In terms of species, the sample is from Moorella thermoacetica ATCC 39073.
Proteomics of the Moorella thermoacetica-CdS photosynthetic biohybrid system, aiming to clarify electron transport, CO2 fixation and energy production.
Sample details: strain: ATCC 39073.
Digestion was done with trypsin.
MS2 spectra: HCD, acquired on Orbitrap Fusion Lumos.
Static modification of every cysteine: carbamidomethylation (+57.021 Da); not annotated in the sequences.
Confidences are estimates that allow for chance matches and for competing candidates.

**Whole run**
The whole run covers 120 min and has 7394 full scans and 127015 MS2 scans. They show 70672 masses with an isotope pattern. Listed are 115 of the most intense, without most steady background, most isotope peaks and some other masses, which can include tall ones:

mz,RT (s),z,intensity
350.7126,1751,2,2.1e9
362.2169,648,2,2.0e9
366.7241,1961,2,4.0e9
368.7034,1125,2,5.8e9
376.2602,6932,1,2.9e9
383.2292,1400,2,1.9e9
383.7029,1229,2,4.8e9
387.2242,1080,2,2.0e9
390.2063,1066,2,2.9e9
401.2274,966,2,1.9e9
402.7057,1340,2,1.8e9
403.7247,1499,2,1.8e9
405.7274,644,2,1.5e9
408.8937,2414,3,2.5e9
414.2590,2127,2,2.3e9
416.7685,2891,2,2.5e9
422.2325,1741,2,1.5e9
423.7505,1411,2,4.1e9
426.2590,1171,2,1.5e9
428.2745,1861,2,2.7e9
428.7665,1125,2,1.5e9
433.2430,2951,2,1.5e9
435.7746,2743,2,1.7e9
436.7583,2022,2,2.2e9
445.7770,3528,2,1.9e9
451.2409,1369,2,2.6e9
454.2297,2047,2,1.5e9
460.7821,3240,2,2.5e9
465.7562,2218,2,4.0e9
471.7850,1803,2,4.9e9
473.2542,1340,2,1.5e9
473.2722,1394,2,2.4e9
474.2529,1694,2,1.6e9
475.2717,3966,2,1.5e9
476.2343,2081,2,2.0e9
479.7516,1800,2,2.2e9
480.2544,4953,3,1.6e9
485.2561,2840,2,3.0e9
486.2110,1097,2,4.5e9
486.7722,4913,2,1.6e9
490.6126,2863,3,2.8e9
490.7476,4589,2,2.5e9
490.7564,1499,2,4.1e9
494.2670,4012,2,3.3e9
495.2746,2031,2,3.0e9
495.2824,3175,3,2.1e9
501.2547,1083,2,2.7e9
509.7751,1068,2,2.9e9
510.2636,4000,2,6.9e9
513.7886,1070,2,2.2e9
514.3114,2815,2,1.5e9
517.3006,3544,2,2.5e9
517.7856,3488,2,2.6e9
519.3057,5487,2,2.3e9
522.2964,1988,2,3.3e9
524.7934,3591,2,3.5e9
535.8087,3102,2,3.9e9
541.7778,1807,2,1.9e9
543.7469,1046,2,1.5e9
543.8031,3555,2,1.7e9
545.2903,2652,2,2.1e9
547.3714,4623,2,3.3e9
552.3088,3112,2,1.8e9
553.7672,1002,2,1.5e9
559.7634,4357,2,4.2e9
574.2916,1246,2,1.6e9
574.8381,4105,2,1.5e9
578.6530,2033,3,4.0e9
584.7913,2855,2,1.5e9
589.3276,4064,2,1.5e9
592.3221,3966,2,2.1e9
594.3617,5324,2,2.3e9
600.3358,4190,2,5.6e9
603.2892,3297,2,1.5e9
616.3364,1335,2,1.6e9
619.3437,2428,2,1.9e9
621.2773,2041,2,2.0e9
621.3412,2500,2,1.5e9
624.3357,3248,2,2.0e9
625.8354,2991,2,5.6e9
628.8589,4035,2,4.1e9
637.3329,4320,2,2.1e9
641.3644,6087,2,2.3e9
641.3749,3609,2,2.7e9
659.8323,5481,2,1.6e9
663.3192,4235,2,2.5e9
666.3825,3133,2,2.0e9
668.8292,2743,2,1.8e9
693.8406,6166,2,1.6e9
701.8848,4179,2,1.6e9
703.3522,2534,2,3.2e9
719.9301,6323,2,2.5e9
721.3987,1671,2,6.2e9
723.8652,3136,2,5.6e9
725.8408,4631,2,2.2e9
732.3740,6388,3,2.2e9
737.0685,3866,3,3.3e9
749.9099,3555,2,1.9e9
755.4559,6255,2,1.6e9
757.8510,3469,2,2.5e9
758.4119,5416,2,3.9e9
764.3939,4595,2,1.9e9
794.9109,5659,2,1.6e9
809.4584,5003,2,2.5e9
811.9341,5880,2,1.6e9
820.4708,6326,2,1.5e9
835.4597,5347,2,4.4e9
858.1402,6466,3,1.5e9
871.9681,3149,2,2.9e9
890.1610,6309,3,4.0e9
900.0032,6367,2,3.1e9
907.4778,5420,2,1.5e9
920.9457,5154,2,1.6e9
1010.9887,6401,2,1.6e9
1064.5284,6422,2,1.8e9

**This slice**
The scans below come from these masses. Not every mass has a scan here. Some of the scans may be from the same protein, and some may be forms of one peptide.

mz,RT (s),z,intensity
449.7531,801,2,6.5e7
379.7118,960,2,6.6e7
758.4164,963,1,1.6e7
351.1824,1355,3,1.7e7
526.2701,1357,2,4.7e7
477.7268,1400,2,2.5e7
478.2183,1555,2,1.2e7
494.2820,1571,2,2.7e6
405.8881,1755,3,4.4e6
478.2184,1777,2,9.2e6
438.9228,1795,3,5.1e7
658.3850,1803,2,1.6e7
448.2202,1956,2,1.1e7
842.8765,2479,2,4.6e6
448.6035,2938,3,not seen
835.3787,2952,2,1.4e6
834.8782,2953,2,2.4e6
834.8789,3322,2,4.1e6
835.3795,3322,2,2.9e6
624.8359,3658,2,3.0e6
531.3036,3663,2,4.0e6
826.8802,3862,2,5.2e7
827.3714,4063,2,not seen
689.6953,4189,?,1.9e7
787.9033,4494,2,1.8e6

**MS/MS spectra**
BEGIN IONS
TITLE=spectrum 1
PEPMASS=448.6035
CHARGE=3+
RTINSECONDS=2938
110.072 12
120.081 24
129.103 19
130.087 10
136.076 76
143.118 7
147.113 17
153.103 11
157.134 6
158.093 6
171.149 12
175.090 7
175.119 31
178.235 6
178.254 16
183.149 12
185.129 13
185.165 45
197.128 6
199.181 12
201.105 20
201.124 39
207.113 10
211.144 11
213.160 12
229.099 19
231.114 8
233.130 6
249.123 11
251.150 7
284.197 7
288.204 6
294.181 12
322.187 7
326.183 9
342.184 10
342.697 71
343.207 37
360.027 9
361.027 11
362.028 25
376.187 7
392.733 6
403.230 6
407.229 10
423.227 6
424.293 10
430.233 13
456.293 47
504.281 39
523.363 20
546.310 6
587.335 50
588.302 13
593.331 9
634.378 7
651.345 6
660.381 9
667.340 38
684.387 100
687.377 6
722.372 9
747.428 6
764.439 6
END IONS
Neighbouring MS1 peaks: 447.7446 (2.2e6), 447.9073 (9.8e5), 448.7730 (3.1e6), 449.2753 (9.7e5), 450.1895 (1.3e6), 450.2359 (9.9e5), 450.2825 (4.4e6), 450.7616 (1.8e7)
Likeliest peptide: KPVVVVEAVEFK
Confidence: fairly confident, 90%
Protein: Diguanylate cyclase (GGDEF domain) (Moth_0521, Q2RL38)
Matched peaks: y4-H2O (504.28), imm F (120.08), b5 (523.36), y1-H2O (129.10), y1 (147.11), y2 (294.18), b4 (424.29), y1-NH3 (130.09), y5 (593.33), y6 (722.37), y3 (423.23)
Probable second peptide in the scan: VIPMLPAR (2+, m/z 448.77): y1 (175.12), b2 (213.16), y3 (343.21), y4 (456.29), y5 (587.34), y6 (684.39)

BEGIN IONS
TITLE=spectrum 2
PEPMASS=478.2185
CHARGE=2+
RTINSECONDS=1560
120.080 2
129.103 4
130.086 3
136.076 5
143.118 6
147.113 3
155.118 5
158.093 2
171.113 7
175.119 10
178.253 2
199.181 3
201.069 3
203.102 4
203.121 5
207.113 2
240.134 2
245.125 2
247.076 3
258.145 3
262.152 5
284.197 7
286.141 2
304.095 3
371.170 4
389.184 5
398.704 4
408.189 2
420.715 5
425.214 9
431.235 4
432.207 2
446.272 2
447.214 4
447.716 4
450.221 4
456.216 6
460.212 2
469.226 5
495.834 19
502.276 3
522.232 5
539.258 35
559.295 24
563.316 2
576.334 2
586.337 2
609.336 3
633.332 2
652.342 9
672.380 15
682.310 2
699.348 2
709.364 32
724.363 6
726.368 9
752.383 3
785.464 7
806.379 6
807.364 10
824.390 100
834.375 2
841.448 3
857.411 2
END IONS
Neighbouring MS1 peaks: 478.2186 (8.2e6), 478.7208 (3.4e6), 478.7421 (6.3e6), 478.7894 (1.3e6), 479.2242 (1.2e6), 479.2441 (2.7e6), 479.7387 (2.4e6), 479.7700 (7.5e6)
Likeliest peptide: MN[Deamidated]GINYSR
Confidence: confident, 99%
Protein: Large ribosomal subunit protein bL20 (rplT, Q2RHN2)
Matched peaks: y7 (824.39), y4 (539.26), y6 (709.36), y7-NH3 (807.36), y1 (175.12), y3 (425.21), y5 (652.34), internal GI (171.11), internal GI-CO (143.12), y7-H2O (806.38), imm Y (136.08), y2 (262.15), y4-NH3 (522.23), b2 (247.08), b3 (304.10), internal N[Deamidated]GI (286.14), y1-NH3 (158.09), y2-NH3 (245.13), y3-NH3 (408.19)

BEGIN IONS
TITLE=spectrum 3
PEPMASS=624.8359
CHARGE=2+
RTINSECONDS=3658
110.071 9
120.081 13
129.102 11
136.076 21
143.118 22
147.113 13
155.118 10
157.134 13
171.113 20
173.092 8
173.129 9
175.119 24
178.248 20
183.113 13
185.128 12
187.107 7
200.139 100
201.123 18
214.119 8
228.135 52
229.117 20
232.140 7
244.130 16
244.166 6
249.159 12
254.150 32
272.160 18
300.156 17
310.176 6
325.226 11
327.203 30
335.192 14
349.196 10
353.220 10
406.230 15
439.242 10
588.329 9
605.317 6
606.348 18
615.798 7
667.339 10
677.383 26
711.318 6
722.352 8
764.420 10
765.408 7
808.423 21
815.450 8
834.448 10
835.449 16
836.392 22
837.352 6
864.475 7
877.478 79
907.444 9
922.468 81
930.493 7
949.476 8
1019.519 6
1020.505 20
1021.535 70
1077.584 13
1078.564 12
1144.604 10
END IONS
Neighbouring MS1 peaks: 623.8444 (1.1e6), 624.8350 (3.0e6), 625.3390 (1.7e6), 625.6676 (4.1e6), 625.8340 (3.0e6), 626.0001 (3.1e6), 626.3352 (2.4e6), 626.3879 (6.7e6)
Likeliest peptide: NLVNMASLASTK
Confidence: confident, 99%
Protein: Diguanylate cyclase (GGDEF domain) (Moth_0521, Q2RL38)
Matched peaks: a2 (200.14), y9 (922.47), y10 (1021.54), b2 (228.14), internal ASL-H2O (254.15), b3 (327.20), y7 (677.38), y8 (808.42), internal ASL (272.16), y6 (606.35), y4 (406.23), y3 (335.19), y1 (147.11), y1-H2O (129.10), b3-NH3 (310.18)

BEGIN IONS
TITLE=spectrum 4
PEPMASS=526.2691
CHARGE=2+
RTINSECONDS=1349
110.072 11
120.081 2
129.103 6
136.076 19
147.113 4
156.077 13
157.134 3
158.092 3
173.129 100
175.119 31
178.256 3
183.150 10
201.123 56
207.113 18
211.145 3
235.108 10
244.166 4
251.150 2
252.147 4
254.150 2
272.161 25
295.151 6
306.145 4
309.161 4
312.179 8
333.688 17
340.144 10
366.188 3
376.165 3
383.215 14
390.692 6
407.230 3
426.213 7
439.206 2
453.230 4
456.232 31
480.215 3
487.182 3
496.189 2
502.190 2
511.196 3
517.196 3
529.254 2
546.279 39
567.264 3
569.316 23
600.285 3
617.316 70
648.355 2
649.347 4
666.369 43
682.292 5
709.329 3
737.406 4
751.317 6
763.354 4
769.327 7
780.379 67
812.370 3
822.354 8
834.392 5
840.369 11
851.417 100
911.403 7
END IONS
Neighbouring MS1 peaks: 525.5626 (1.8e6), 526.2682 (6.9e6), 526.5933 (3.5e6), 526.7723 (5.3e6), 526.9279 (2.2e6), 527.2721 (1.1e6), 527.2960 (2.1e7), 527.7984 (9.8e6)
Likeliest peptide: SLAYAYAHR
Confidence: confident, 99%
Protein: Large ribosomal subunit protein bL20 (rplT, Q2RHN2)
Matched peaks: y7 (851.42), a2 (173.13), y5 (617.32), y6 (780.38), b2 (201.12), y4 (546.28), y1 (175.12), b3 (272.16), imm Y (136.08), internal AY-CO (207.11), y3 (383.22), imm H (110.07), internal AY (235.11), y2 (312.18), y7^2 (426.21), y6^2 (390.69), y2-NH3 (295.15), y7-NH3 (834.39), y6-NH3 (763.35), y5^2 (309.16), a3 (244.17), internal AYA (306.15), y5-NH3 (600.29), y1-NH3 (158.09), y3-NH3 (366.19), b3-H2O (254.15), y4-NH3 (529.25)
Probable second peptide in the scan: AMHLNDSAAPLGSHR (3+, m/z 526.26): b3 (340.14), b4 (453.23), y4 (456.23), y5 (569.32), y6 (666.37), y7 (737.41), b7 (769.33), b8 (840.37), b9 (911.40)

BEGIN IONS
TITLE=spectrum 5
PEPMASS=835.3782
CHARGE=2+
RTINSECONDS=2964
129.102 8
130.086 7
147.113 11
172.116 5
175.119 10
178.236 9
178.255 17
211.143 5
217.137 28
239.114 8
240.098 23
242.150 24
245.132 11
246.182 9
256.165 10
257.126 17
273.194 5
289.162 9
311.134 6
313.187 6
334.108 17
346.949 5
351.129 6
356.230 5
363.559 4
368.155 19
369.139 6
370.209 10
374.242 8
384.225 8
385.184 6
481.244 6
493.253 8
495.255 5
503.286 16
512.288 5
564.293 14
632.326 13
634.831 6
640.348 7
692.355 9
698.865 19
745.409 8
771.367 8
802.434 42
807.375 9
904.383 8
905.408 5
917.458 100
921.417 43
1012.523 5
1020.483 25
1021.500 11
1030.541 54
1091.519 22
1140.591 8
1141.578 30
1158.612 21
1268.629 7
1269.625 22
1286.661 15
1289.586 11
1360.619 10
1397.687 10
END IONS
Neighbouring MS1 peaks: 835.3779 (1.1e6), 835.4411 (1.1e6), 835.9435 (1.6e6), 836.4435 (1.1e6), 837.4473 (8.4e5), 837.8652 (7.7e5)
Likeliest peptide: MLADM[Oxidation]AVNDQAGFNR at M+1
Confidence: confident, 98%
Protein: Large ribosomal subunit protein bL20 (rplT, Q2RHN2)
Matched peaks: y8 (921.42), a2 (217.14), y9 (1020.48), y10 (1091.52), internal ADM[Oxidation] (334.11), internal QAG (257.13), y5 (564.29), y12-CH4SO (1289.59), b2 (245.13), y13-CH4SO (1360.62), y1 (175.12), y7 (807.38), y2 (289.16), y6 (692.36), y4 (493.25), y8-NH3 (904.38)

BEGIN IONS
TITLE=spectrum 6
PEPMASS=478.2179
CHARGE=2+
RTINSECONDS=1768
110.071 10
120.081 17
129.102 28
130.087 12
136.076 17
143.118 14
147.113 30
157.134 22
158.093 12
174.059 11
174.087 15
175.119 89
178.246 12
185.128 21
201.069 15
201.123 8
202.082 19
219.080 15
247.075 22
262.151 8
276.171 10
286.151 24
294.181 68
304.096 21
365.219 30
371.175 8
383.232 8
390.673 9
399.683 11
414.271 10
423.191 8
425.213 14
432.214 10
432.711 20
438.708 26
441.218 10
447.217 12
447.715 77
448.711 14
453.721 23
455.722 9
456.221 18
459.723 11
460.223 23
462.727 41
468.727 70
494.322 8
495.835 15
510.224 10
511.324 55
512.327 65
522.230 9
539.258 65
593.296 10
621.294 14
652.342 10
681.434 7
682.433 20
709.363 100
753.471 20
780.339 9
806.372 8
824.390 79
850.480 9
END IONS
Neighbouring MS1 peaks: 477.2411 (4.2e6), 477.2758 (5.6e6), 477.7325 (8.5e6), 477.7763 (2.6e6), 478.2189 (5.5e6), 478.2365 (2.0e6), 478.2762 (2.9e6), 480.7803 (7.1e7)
Same precursor as scan 2, but 3 min later. Recurring here: scan 2's b3, y1, y2, y3, y4, y5, y6 and y7.
Likeliest peptide: MN[Deamidated]GINYSR
Confidence: confident, 99%
Protein: Large ribosomal subunit protein bL20 (rplT, Q2RHN2)
Matched peaks: y6 (709.36), y1 (175.12), y7 (824.39), y4 (539.26), b2 (247.08), b3 (304.10), imm Y (136.08), a2 (219.08), y3 (425.21), y1-NH3 (158.09), y5 (652.34), y4-NH3 (522.23), y2 (262.15), y7-H2O (806.37)

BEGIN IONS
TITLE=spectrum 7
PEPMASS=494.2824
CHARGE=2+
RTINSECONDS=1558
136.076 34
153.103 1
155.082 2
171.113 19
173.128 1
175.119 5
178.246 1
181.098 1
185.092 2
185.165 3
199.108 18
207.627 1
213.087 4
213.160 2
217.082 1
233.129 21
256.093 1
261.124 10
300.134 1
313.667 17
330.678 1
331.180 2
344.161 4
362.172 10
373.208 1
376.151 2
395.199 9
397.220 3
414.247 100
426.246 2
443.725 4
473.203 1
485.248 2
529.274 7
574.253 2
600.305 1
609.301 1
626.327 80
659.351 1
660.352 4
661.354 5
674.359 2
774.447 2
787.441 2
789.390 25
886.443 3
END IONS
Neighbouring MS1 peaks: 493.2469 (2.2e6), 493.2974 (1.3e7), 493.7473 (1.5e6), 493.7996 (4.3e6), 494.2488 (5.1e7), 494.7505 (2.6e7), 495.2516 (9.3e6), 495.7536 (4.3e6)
Likeliest peptide: VTISAGVAGGR
Confidence: tentative, 50%
Other possibilities: something unlisted, tentative, 50%
Protein: Diguanylate cyclase (GGDEF domain) (Moth_0521, Q2RL38), if the peptide is right
Matched peaks: y1 (175.12), y9 (787.44), y8 (674.36), a2 (173.13)
Probable second peptide in the scan: TPYPDPAAR (2+, m/z 494.25): b2 (199.11), b3 (362.17), y4 (414.25), y5 (529.27), b5 (574.25), y6 (626.33), y7 (789.39), y8 (886.44)

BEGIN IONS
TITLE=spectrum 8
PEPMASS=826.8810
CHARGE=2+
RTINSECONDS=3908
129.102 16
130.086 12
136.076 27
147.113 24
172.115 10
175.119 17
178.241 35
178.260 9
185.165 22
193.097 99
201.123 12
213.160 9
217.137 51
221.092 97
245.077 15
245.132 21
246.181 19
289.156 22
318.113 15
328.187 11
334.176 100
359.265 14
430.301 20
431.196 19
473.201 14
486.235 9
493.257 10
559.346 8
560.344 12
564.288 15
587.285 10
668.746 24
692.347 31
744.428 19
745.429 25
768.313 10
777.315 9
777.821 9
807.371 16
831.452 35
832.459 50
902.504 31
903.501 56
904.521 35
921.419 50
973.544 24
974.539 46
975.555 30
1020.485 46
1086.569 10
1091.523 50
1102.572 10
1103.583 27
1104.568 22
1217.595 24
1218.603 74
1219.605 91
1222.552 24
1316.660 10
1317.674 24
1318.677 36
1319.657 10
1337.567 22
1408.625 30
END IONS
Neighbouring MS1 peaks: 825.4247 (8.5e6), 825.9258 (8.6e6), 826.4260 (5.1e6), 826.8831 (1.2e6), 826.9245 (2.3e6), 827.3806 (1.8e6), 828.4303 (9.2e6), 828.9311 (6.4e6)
Likeliest peptide: MLADMAVNDQAGFNR
Confidence: confident, 99%
Protein: Large ribosomal subunit protein bL20 (rplT, Q2RHN2)
Matched peaks: a2 (217.14), y8 (921.42), y10 (1091.52), y9 (1020.49), y6 (692.35), y13 (1408.63), y11 (1222.55), b2 (245.13), b4 (431.20), y1 (175.12), y7 (807.37), y5 (564.29), internal ADM (318.11), y4 (493.26)
Probable second peptide in the scan: GYLVDEAASGQEALVK (2+, m/z 825.42): y1 (147.11), b2 (221.09), y2 (246.18), b3 (334.18), y3 (359.27), y4 (430.30), y5 (559.35), y7 (744.43), y8 (831.45), y11 (1102.57), y12 (1217.60)

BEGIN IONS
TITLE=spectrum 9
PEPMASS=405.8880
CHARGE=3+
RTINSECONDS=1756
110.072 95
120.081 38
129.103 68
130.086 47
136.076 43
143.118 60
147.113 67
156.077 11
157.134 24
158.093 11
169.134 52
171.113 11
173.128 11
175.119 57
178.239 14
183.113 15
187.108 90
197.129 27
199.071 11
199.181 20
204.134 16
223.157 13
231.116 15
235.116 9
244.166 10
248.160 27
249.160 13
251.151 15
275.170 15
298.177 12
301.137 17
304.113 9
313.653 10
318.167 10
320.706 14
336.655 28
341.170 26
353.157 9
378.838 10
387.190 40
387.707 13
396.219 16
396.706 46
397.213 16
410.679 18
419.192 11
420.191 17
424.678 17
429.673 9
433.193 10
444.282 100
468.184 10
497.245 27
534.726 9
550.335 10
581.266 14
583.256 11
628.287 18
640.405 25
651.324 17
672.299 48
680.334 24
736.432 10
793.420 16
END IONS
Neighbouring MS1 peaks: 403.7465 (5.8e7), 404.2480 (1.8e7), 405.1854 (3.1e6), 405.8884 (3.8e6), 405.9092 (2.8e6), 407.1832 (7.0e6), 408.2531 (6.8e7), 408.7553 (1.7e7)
Likeliest peptide: no reliable match

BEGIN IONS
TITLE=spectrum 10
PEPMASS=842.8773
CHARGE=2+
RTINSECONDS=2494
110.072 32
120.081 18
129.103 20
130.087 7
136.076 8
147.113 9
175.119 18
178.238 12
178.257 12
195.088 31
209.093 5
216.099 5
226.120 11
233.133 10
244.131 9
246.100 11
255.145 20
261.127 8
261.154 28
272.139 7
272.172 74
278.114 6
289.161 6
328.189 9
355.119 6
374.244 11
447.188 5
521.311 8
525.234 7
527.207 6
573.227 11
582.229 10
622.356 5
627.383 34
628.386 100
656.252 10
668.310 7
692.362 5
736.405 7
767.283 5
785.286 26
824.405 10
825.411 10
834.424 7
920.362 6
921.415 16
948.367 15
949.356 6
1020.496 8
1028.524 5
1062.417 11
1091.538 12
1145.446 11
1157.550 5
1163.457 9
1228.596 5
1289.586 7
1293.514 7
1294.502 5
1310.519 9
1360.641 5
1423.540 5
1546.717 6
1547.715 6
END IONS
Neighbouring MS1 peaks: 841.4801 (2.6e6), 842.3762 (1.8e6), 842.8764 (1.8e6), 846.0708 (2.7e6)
Against scan 8, this peptide measures about 31.99 Da heavier. Shared peaks include that scan's y1, y8, y9 and y10.
Likeliest peptide: M[Oxidation]LADM[Oxidation]AVNDQAGFNR
Confidence: fairly confident, 90%
Protein: Large ribosomal subunit protein bL20 (rplT, Q2RHN2)
Matched peaks: y1 (175.12), imm F (120.08), y8 (921.42), y10 (1091.54), a2 (233.13), y9 (1020.50), b2 (261.13), y2-NH3 (272.14), y12-CH4SO (1289.59), y2 (289.16), b4 (447.19)
Probable second peptide in the scan: HGCTAEEYNTFLNK (2+, m/z 842.38): y1 (147.11), b2 (195.09), y2 (261.15), b3 (355.12), y5 (622.36), b7 (785.29), y9 (1157.55)

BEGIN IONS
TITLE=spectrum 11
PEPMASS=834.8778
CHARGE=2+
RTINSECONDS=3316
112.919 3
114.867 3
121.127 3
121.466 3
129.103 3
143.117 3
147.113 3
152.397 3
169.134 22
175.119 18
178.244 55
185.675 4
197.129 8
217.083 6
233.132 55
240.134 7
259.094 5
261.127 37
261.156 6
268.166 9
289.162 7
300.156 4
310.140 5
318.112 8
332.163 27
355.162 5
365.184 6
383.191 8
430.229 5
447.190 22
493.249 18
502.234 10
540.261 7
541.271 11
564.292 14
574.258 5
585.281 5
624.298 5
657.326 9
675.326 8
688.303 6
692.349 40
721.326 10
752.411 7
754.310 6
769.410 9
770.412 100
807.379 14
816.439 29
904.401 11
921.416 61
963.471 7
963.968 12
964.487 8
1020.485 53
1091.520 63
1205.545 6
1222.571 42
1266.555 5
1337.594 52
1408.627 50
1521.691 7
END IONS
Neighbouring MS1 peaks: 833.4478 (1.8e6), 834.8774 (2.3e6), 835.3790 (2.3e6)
Relative to scan 10, this peptide measures about 16.00 Da lighter. Recurring here: scan 10's b2, b4, y1, y2, y8, y9 and y10.
Likeliest peptide: M[Oxidation]LADMAVNDQAGFNR
Confidence: confident, 99%
Protein: Large ribosomal subunit protein bL20 (rplT, Q2RHN2)
Matched peaks: y10 (1091.52), y8 (921.42), a2 (233.13), y9 (1020.49), y12 (1337.59), y13 (1408.63), y11 (1222.57), y6 (692.35), b2 (261.13), b3 (332.16), b4 (447.19), y1 (175.12), y4 (493.25), y5 (564.29), y7 (807.38), y8-NH3 (904.40), y9-NH3^2 (502.23), b3-CH4SO (268.17), y6-NH3 (675.33), b2-CH4SO (197.13), b4-CH4SO (383.19), internal ADM (318.11), y14 (1521.69), y2 (289.16), y11-NH3 (1205.55), internal LAD (300.16)

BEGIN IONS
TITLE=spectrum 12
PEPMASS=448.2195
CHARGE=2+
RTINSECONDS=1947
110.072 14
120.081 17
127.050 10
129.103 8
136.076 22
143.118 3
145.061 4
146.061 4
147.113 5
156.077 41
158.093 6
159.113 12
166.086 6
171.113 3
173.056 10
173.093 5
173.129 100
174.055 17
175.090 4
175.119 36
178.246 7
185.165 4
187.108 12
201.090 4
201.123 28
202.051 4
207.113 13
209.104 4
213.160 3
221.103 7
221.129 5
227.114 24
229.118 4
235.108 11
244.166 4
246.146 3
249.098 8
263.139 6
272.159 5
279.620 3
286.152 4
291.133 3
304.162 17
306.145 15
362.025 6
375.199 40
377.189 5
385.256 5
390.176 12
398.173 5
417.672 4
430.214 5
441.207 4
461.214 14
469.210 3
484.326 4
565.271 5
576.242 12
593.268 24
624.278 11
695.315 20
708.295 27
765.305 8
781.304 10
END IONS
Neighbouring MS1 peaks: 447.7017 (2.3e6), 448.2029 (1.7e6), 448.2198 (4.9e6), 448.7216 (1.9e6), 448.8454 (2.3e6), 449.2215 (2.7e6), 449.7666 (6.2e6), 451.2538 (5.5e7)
Against scan 4, this peptide measures about 156.10 Da lighter. Recurring here: that scan's b2 and b3. Moved by the same mass: that scan's y2 to 156.08 (y1 here), y3 to 227.11 (y2 here), y4 to 390.18 (y3 here), y5 to 461.21 (y4 here), y6 to 624.28 (y5 here).
Likeliest peptide: SLAYAYAH
Confidence: confident, 99%
Protein: Large ribosomal subunit protein bL20 (rplT, Q2RHN2)
Matched peaks: a2 (173.13), y1 (156.08), b2 (201.12), y2 (227.11), imm Y (136.08), y6 (695.32), internal AYA (306.15), y4 (461.21), imm H (110.07), y3 (390.18), y5 (624.28), b3 (272.16), internal YAY (398.17), y2-H2O (209.10), a3 (244.17), internal AYAY (469.21)

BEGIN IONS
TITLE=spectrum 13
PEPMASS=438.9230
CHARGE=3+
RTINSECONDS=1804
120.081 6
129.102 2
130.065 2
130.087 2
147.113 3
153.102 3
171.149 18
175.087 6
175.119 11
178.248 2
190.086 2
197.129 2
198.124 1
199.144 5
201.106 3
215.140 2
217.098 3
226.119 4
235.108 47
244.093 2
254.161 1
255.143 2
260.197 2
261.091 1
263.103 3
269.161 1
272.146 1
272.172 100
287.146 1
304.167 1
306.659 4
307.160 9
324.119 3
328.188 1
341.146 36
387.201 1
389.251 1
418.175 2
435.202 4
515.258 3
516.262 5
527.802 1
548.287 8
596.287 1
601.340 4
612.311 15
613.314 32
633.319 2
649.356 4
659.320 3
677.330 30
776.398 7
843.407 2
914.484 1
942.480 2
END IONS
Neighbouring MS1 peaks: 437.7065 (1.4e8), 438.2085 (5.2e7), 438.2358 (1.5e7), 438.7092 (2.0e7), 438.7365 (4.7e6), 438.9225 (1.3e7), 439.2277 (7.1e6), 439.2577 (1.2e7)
Likeliest peptide: LFRPANEQVIK
Confidence: fairly confident, 90%
Protein: Large ribosomal subunit protein bL20 (rplT, Q2RHN2)
Matched peaks: imm F (120.08), y10^2 (601.34), y1 (147.11), y1-H2O (129.10), y1-NH3 (130.09), y2 (260.20), y9^2 (527.80)
Probable second peptide in the scan: VVEIMER (2+, m/z 438.24): y1 (175.12), b2 (199.14), b3 (328.19), y3 (435.20), y4 (548.29), y5 (677.33), y6 (776.40)

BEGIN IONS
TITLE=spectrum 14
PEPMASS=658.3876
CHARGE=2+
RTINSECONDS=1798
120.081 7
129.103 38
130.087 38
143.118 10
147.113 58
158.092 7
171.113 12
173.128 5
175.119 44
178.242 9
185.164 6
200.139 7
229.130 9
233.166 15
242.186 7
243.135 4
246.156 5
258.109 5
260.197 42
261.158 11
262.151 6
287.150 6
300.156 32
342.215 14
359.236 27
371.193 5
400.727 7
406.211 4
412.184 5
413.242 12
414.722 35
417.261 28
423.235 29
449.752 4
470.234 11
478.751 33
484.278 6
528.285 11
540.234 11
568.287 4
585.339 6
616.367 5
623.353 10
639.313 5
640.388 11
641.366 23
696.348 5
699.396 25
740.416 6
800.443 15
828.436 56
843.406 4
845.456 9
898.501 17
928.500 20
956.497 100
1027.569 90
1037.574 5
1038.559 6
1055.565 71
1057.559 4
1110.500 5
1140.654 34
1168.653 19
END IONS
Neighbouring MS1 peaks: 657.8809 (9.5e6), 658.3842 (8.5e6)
Likeliest peptide: LFRPANEQVIK at M+1
Confidence: fairly confident, 90%
Protein: Large ribosomal subunit protein bL20 (rplT, Q2RHN2)
Matched peaks: b8 (956.50), a9 (1027.57), b9 (1055.57), y1 (147.11), b7 (828.44), y2 (260.20), y1-H2O (129.10), y1-NH3 (130.09), b7^2 (414.72), a10 (1140.65), b8^2 (478.75), b3 (417.26), b6 (699.40), a8 (928.50), b10 (1168.65), y8 (898.50), a2 (233.17), a7 (800.44), b9^2 (528.29), b2 (261.16), b8-NH3^2 (470.23), imm F (120.08), y2-H2O (242.19), y5 (616.37), y9-NH3 (1037.57), internal PANEQV (639.31), internal PANE (412.18), internal EQ (258.11), b7-NH3^2 (406.21), y8^2 (449.75)

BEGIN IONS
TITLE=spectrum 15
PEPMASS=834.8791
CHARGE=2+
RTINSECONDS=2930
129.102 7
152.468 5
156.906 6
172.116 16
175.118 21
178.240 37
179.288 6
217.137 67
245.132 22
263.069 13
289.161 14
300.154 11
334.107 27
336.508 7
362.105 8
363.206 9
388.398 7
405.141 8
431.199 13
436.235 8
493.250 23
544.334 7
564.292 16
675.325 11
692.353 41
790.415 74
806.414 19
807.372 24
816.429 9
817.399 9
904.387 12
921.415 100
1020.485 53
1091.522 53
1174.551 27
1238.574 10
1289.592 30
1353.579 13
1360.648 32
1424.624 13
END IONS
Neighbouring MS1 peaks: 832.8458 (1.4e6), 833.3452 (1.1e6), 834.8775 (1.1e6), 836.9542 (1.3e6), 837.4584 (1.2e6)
Same precursor as scan 11, but 6 min earlier. A modification may sit on another residue here, which would move the fragments between the two sites. Recurring here: scan 11's y2, y4, y5, y6, y7, y8, y9 and y10.
Likeliest peptide: MLADM[Oxidation]AVNDQAGFNR
Confidence: confident, 99%
Protein: Large ribosomal subunit protein bL20 (rplT, Q2RHN2)
Matched peaks: y8 (921.42), a2 (217.14), y10 (1091.52), y9 (1020.49), y6 (692.35), y12-CH4SO (1289.59), internal ADM[Oxidation] (334.11), y7 (807.37), y4 (493.25), b2 (245.13), y1 (175.12), y5 (564.29), y2 (289.16), y13 (1424.62), b4 (431.20), y12 (1353.58), internal DM[Oxidation] (263.07), y8-NH3 (904.39), y6-NH3 (675.33), internal LAD (300.15), y11 (1238.57), internal ADM[Oxidation]A (405.14), y3 (436.24)

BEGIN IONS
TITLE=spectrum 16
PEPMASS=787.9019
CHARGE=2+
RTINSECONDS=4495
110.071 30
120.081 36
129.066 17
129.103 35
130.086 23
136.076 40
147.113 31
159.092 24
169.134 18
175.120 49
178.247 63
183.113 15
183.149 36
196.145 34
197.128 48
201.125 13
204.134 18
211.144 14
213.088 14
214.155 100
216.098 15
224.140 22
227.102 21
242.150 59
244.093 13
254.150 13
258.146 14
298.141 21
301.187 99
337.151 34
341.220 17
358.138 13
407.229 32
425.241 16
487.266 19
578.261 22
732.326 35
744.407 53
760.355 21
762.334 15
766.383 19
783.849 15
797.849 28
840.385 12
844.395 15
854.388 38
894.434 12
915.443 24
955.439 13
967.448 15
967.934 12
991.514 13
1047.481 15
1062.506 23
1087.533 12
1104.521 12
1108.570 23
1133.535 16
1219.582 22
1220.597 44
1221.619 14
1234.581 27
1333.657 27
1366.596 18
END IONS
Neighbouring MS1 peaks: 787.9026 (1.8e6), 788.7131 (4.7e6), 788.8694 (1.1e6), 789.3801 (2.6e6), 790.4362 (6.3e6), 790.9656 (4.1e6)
Likeliest peptide: QIVTAFANENWPGK
Confidence: confident, 99%
Protein: Diguanylate cyclase (GGDEF domain) (Moth_0521, Q2RL38)
Matched peaks: a2 (214.16), y3 (301.19), b2 (242.15), imm F (120.08), y1-H2O (129.10), y1 (147.11), y11 (1234.58), y12 (1333.66), imm W (159.09), y8 (915.44), y1-NH3 (130.09), y9 (1062.51), b2-H2O (224.14), y4 (487.27), y2 (204.13), b3 (341.22), b4-NH3 (425.24), y10 (1133.54), y7 (844.40), internal NEN (358.14)

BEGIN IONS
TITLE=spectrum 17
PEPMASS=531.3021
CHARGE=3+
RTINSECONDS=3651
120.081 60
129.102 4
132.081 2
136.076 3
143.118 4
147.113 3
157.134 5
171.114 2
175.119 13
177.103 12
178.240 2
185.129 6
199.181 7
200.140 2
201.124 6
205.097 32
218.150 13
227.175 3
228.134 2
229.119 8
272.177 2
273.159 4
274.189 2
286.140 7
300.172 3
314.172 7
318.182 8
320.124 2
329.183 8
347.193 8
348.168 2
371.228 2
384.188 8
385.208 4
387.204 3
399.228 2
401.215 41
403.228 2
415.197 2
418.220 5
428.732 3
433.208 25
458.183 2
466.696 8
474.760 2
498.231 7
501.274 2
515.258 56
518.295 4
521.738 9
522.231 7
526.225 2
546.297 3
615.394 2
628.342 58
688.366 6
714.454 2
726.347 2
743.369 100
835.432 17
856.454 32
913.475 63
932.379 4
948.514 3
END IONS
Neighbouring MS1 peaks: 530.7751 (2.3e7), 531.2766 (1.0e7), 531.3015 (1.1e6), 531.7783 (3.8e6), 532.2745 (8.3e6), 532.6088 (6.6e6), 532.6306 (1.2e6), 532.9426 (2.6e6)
Likeliest peptide: unidentified

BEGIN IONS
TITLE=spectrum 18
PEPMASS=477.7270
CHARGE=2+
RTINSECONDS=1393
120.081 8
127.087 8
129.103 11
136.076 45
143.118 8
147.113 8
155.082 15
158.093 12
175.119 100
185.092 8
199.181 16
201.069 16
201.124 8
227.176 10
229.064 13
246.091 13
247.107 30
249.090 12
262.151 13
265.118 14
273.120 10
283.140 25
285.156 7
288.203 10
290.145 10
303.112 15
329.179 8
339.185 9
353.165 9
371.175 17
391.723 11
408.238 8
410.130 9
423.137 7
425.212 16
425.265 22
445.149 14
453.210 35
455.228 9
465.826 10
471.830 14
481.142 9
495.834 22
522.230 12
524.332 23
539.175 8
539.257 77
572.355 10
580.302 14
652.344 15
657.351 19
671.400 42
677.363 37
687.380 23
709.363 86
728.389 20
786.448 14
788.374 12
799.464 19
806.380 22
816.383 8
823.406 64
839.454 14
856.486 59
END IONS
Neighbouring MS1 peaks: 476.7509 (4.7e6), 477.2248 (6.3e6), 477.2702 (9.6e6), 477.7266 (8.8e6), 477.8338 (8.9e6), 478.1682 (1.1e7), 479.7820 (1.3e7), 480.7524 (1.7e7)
Against scan 6, the neutral mass is about 0.98 Da lighter. The peaks in common include that scan's y1, y2, y3, y4, y5 and y6. Shifted by that mass: scan 6's b2 to 246.09, b3 to 303.11, y7 to 823.41.
Likeliest peptide: MNGINYSR
Confidence: confident, 99%
Protein: Large ribosomal subunit protein bL20 (rplT, Q2RHN2)
Matched peaks: y1 (175.12), y6 (709.36), y4 (539.26), y7 (823.41), imm Y (136.08), y7-NH3 (806.38), y3 (425.21), b3 (303.11), y5 (652.34), y2 (262.15), b2 (246.09), b2-NH3 (229.06), y4-NH3 (522.23), y1-NH3 (158.09), internal NGI (285.16)

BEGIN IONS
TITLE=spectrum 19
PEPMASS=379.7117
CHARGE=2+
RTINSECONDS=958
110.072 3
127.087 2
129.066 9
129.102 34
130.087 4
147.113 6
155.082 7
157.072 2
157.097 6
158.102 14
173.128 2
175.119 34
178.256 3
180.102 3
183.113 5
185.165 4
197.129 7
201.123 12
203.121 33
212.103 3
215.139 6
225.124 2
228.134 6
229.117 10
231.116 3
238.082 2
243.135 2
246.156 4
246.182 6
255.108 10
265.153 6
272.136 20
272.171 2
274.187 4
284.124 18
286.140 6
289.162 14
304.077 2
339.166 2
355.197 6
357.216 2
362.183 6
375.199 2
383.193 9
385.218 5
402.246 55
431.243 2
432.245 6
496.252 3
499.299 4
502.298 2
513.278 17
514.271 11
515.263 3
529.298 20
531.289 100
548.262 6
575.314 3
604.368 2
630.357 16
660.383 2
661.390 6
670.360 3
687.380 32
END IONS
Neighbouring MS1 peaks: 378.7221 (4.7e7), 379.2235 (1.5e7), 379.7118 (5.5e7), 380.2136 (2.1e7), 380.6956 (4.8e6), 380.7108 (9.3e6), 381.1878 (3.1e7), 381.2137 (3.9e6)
Likeliest peptide: AGVEINR
Confidence: confident, 99%
Protein: Large ribosomal subunit protein bL20 (rplT, Q2RHN2)
Matched peaks: y4 (531.29), y3 (402.25), y1 (175.12), internal GV-CO (129.10), y6 (687.38), y2-NH3 (272.14), y4-H2O (513.28), y5 (630.36), y2 (289.16), internal VE-CO (201.12), internal VE (229.12), b2 (129.07), b3 (228.13), internal GVE (286.14), internal GV (157.10), internal EI-CO (215.14), y3-NH3 (385.22), b4-H2O (339.17), internal EI-H2O (225.12), internal EI (243.14)

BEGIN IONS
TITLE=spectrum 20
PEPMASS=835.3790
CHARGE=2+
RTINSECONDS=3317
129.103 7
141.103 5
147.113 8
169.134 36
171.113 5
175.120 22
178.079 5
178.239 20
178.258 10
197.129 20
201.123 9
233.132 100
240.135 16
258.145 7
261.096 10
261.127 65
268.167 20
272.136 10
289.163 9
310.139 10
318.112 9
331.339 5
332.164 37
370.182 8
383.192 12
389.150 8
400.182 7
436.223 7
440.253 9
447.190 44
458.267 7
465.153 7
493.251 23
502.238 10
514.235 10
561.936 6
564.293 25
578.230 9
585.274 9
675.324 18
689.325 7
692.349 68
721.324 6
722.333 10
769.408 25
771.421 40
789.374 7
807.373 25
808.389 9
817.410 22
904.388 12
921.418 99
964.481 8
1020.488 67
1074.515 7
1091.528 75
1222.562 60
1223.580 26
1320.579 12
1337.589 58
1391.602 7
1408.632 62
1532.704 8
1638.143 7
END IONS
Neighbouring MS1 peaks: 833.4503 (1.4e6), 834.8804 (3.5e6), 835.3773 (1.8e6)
Likeliest peptide: M[Oxidation]LADMAVNDQAGFNR at M+1
Confidence: confident, 99%
Protein: Large ribosomal subunit protein bL20 (rplT, Q2RHN2)
Matched peaks: a2 (233.13), y8 (921.42), y10 (1091.53), y6 (692.35), y9 (1020.49), b2 (261.13), y13 (1408.63), y11 (1222.56), y12 (1337.59), b4 (447.19), b3 (332.16), y7 (807.37), y5 (564.29), y4 (493.25), y1 (175.12), b3-CH4SO (268.17), b2-CH4SO (197.13), y6-NH3 (675.32), y12-NH3 (1320.58), y8-NH3 (904.39), b4-CH4SO (383.19), y9-NH3^2 (502.24), y2-NH3 (272.14), b5-CH4SO (514.24), b6-CH4SO (585.27), b5 (578.23), y2 (289.16), internal ADM (318.11), internal ADMA (389.15), y3 (436.22), internal AVND (400.18), y13-NH3 (1391.60), y7-H2O (789.37), internal AV (171.11)

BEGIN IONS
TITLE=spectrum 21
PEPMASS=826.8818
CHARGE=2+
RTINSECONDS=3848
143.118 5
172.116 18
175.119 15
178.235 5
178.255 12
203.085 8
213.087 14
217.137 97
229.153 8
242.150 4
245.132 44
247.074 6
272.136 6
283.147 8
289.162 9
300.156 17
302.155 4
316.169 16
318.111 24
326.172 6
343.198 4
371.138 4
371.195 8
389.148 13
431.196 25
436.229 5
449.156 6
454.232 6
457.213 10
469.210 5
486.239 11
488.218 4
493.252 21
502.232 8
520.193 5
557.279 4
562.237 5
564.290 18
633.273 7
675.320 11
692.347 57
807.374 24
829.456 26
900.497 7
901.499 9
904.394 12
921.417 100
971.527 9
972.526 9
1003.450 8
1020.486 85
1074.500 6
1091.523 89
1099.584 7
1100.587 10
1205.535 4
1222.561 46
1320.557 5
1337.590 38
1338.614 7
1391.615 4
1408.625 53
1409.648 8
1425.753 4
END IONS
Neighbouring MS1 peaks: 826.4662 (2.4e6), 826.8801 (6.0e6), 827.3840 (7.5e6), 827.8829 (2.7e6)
The same precursor as scan 8. Shared peaks include scan 8's y5, y6, y7, y8, y9, y10, y11 and y13.
Likeliest peptide: MLADMAVNDQAGFNR
Confidence: confident, 99%
Protein: Large ribosomal subunit protein bL20 (rplT, Q2RHN2)
Matched peaks: y8 (921.42), a2 (217.14), y10 (1091.52), y9 (1020.49), y6 (692.35), y13 (1408.63), y11 (1222.56), b2 (245.13), y12 (1337.59), b4 (431.20), y7 (807.37), internal ADM (318.11), y4 (493.25), y5 (564.29), internal LAD (300.16), b3 (316.17), y1 (175.12), internal ADMA (389.15), y8-NH3 (904.39), y6-NH3 (675.32), y2 (289.16), y9-NH3^2 (502.23), y9-NH3 (1003.45), internal MA (203.09), b6 (633.27), y10-NH3 (1074.50), y2-NH3 (272.14), internal DM (247.07), b5 (562.24), y12-NH3 (1320.56), y3 (436.23), y11-NH3 (1205.54), internal MAV (302.16)

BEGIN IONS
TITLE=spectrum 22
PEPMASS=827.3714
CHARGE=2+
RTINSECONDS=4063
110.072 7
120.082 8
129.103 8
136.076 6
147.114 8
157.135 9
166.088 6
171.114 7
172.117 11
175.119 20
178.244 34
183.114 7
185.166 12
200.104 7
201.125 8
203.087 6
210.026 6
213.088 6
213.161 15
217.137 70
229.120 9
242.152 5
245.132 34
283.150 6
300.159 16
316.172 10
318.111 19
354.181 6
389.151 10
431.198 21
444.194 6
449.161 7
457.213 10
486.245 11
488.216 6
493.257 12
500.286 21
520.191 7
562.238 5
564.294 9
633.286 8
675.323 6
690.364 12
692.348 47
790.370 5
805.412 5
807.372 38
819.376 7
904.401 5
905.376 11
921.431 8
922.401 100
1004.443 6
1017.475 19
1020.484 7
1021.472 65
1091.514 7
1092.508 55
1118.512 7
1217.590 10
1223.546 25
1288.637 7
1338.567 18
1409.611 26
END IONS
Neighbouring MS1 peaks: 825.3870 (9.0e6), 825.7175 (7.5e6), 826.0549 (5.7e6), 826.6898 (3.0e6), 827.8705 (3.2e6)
Against scan 21, this peptide measures about 0.98 Da heavier. Shared peaks include that scan's b3, b4, b5, y1, y4, y5, y6 and y7. Shifted by that mass: scan 21's y8 to 922.40, y9 to 1021.47, y10 to 1092.51, y11 to 1223.55, y12 to 1338.57.
Likeliest peptide: MLADMAVN[Deamidated]DQAGFNR
Confidence: confident, 99%
Protein: Large ribosomal subunit protein bL20 (rplT, Q2RHN2)
Matched peaks: y8 (922.40), a2 (217.14), y9 (1021.47), y10 (1092.51), y6 (692.35), y7 (807.37), b2 (245.13), y13 (1409.61), y11 (1223.55), b4 (431.20), y1 (175.12), internal ADM (318.11), y12 (1338.57), y4 (493.26), y8-NH3 (905.38), internal ADMA (389.15), b3 (316.17), y5 (564.29), imm F (120.08), internal AV (171.11), internal QA (200.10), y6-NH3 (675.32), internal MA (203.09), y9-NH3 (1004.44), b5 (562.24), y8-H2O (904.40)

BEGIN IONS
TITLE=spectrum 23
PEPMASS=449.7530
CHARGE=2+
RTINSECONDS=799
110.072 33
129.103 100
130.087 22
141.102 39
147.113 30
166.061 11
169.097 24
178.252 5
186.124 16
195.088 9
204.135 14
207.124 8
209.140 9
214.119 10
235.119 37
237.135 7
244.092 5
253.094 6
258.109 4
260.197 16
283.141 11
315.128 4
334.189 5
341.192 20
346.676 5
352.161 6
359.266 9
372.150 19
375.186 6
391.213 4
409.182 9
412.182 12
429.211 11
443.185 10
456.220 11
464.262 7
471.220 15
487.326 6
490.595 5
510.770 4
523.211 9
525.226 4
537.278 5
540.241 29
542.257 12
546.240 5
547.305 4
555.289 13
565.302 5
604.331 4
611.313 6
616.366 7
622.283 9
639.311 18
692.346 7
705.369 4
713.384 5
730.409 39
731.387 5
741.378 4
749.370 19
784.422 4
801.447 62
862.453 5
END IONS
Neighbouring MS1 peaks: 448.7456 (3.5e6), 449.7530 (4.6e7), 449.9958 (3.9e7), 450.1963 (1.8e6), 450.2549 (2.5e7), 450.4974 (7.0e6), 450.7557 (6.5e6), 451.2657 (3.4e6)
Likeliest peptide: PANEQVIK
Confidence: confident, 99%
Protein: Large ribosomal subunit protein bL20 (rplT, Q2RHN2)
Matched peaks: y1-H2O (129.10), y7 (801.45), a2 (141.10), y6 (730.41), y1 (147.11), b5 (540.24), b2 (169.10), y1-NH3 (130.09), internal NEQ (372.15), b6 (639.31), y2 (260.20), internal NEQV (471.22), b4 (412.18), b3 (283.14), b6-NH3 (622.28), b5-NH3 (523.21), y3 (359.27), y5 (616.37), y4 (487.33), a6 (611.31), internal NE (244.09), y6-NH3 (713.38), internal EQ (258.11), internal ANE (315.13), y7-NH3 (784.42)

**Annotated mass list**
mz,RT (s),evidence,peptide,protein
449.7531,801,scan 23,PANEQVIK,rplT
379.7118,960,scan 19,AGVEINR,rplT
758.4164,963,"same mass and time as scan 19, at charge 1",AGVEINR,rplT
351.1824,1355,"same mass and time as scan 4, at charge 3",SLAYAYAHR,rplT
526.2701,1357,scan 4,SLAYAYAHR,rplT
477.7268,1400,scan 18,MNGINYSR,rplT
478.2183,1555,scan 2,MN[Deamidated]GINYSR,rplT
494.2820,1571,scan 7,VTISAGVAGGR (uncertain),"Diguanylate cyclase (GGDEF domain) (Q2RL38), if the peptide is right"
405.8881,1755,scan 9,no label,-
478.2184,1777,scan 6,MN[Deamidated]GINYSR,rplT
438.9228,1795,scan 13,LFRPANEQVIK,rplT
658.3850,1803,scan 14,LFRPANEQVIK at M+1,rplT
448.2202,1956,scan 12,SLAYAYAH,rplT
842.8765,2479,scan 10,M[Oxidation]LADM[Oxidation]AVNDQAGFNR,rplT
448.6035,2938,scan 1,KPVVVVEAVEFK,Diguanylate cyclase (GGDEF domain) (Q2RL38)
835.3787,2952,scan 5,MLADM[Oxidation]AVNDQAGFNR at M+1,rplT
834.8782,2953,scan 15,MLADM[Oxidation]AVNDQAGFNR,rplT
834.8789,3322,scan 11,M[Oxidation]LADMAVNDQAGFNR,rplT
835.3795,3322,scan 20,M[Oxidation]LADMAVNDQAGFNR at M+1,rplT
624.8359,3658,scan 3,NLVNMASLASTK,Diguanylate cyclase (GGDEF domain) (Q2RL38)
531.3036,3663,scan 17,no label,-
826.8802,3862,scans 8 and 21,MLADMAVNDQAGFNR,rplT
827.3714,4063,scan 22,MLADMAVN[Deamidated]DQAGFNR,rplT
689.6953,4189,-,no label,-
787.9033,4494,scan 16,QIVTAFANENWPGK,Diguanylate cyclase (GGDEF domain) (Q2RL38)

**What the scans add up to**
- Scans 1, 3 and 16: 3 peptides of Diguanylate cyclase (GGDEF domain) (Moth_0521, Q2RL38). These scans cover residues 214-227, 257-268 and 274-285 of its 290 residues. Scan 7 may belong here too.
- Scans 2, 4, 5, 6, 8, 10, 11, 12, 13, 14, 15, 18, 19, 20, 21, 22 and 23: 7 peptides of Large ribosomal subunit protein bL20 (rplT, Q2RHN2). These scans cover residues 31-50, 71-78, 86-92 and 94-108 of its 121 residues.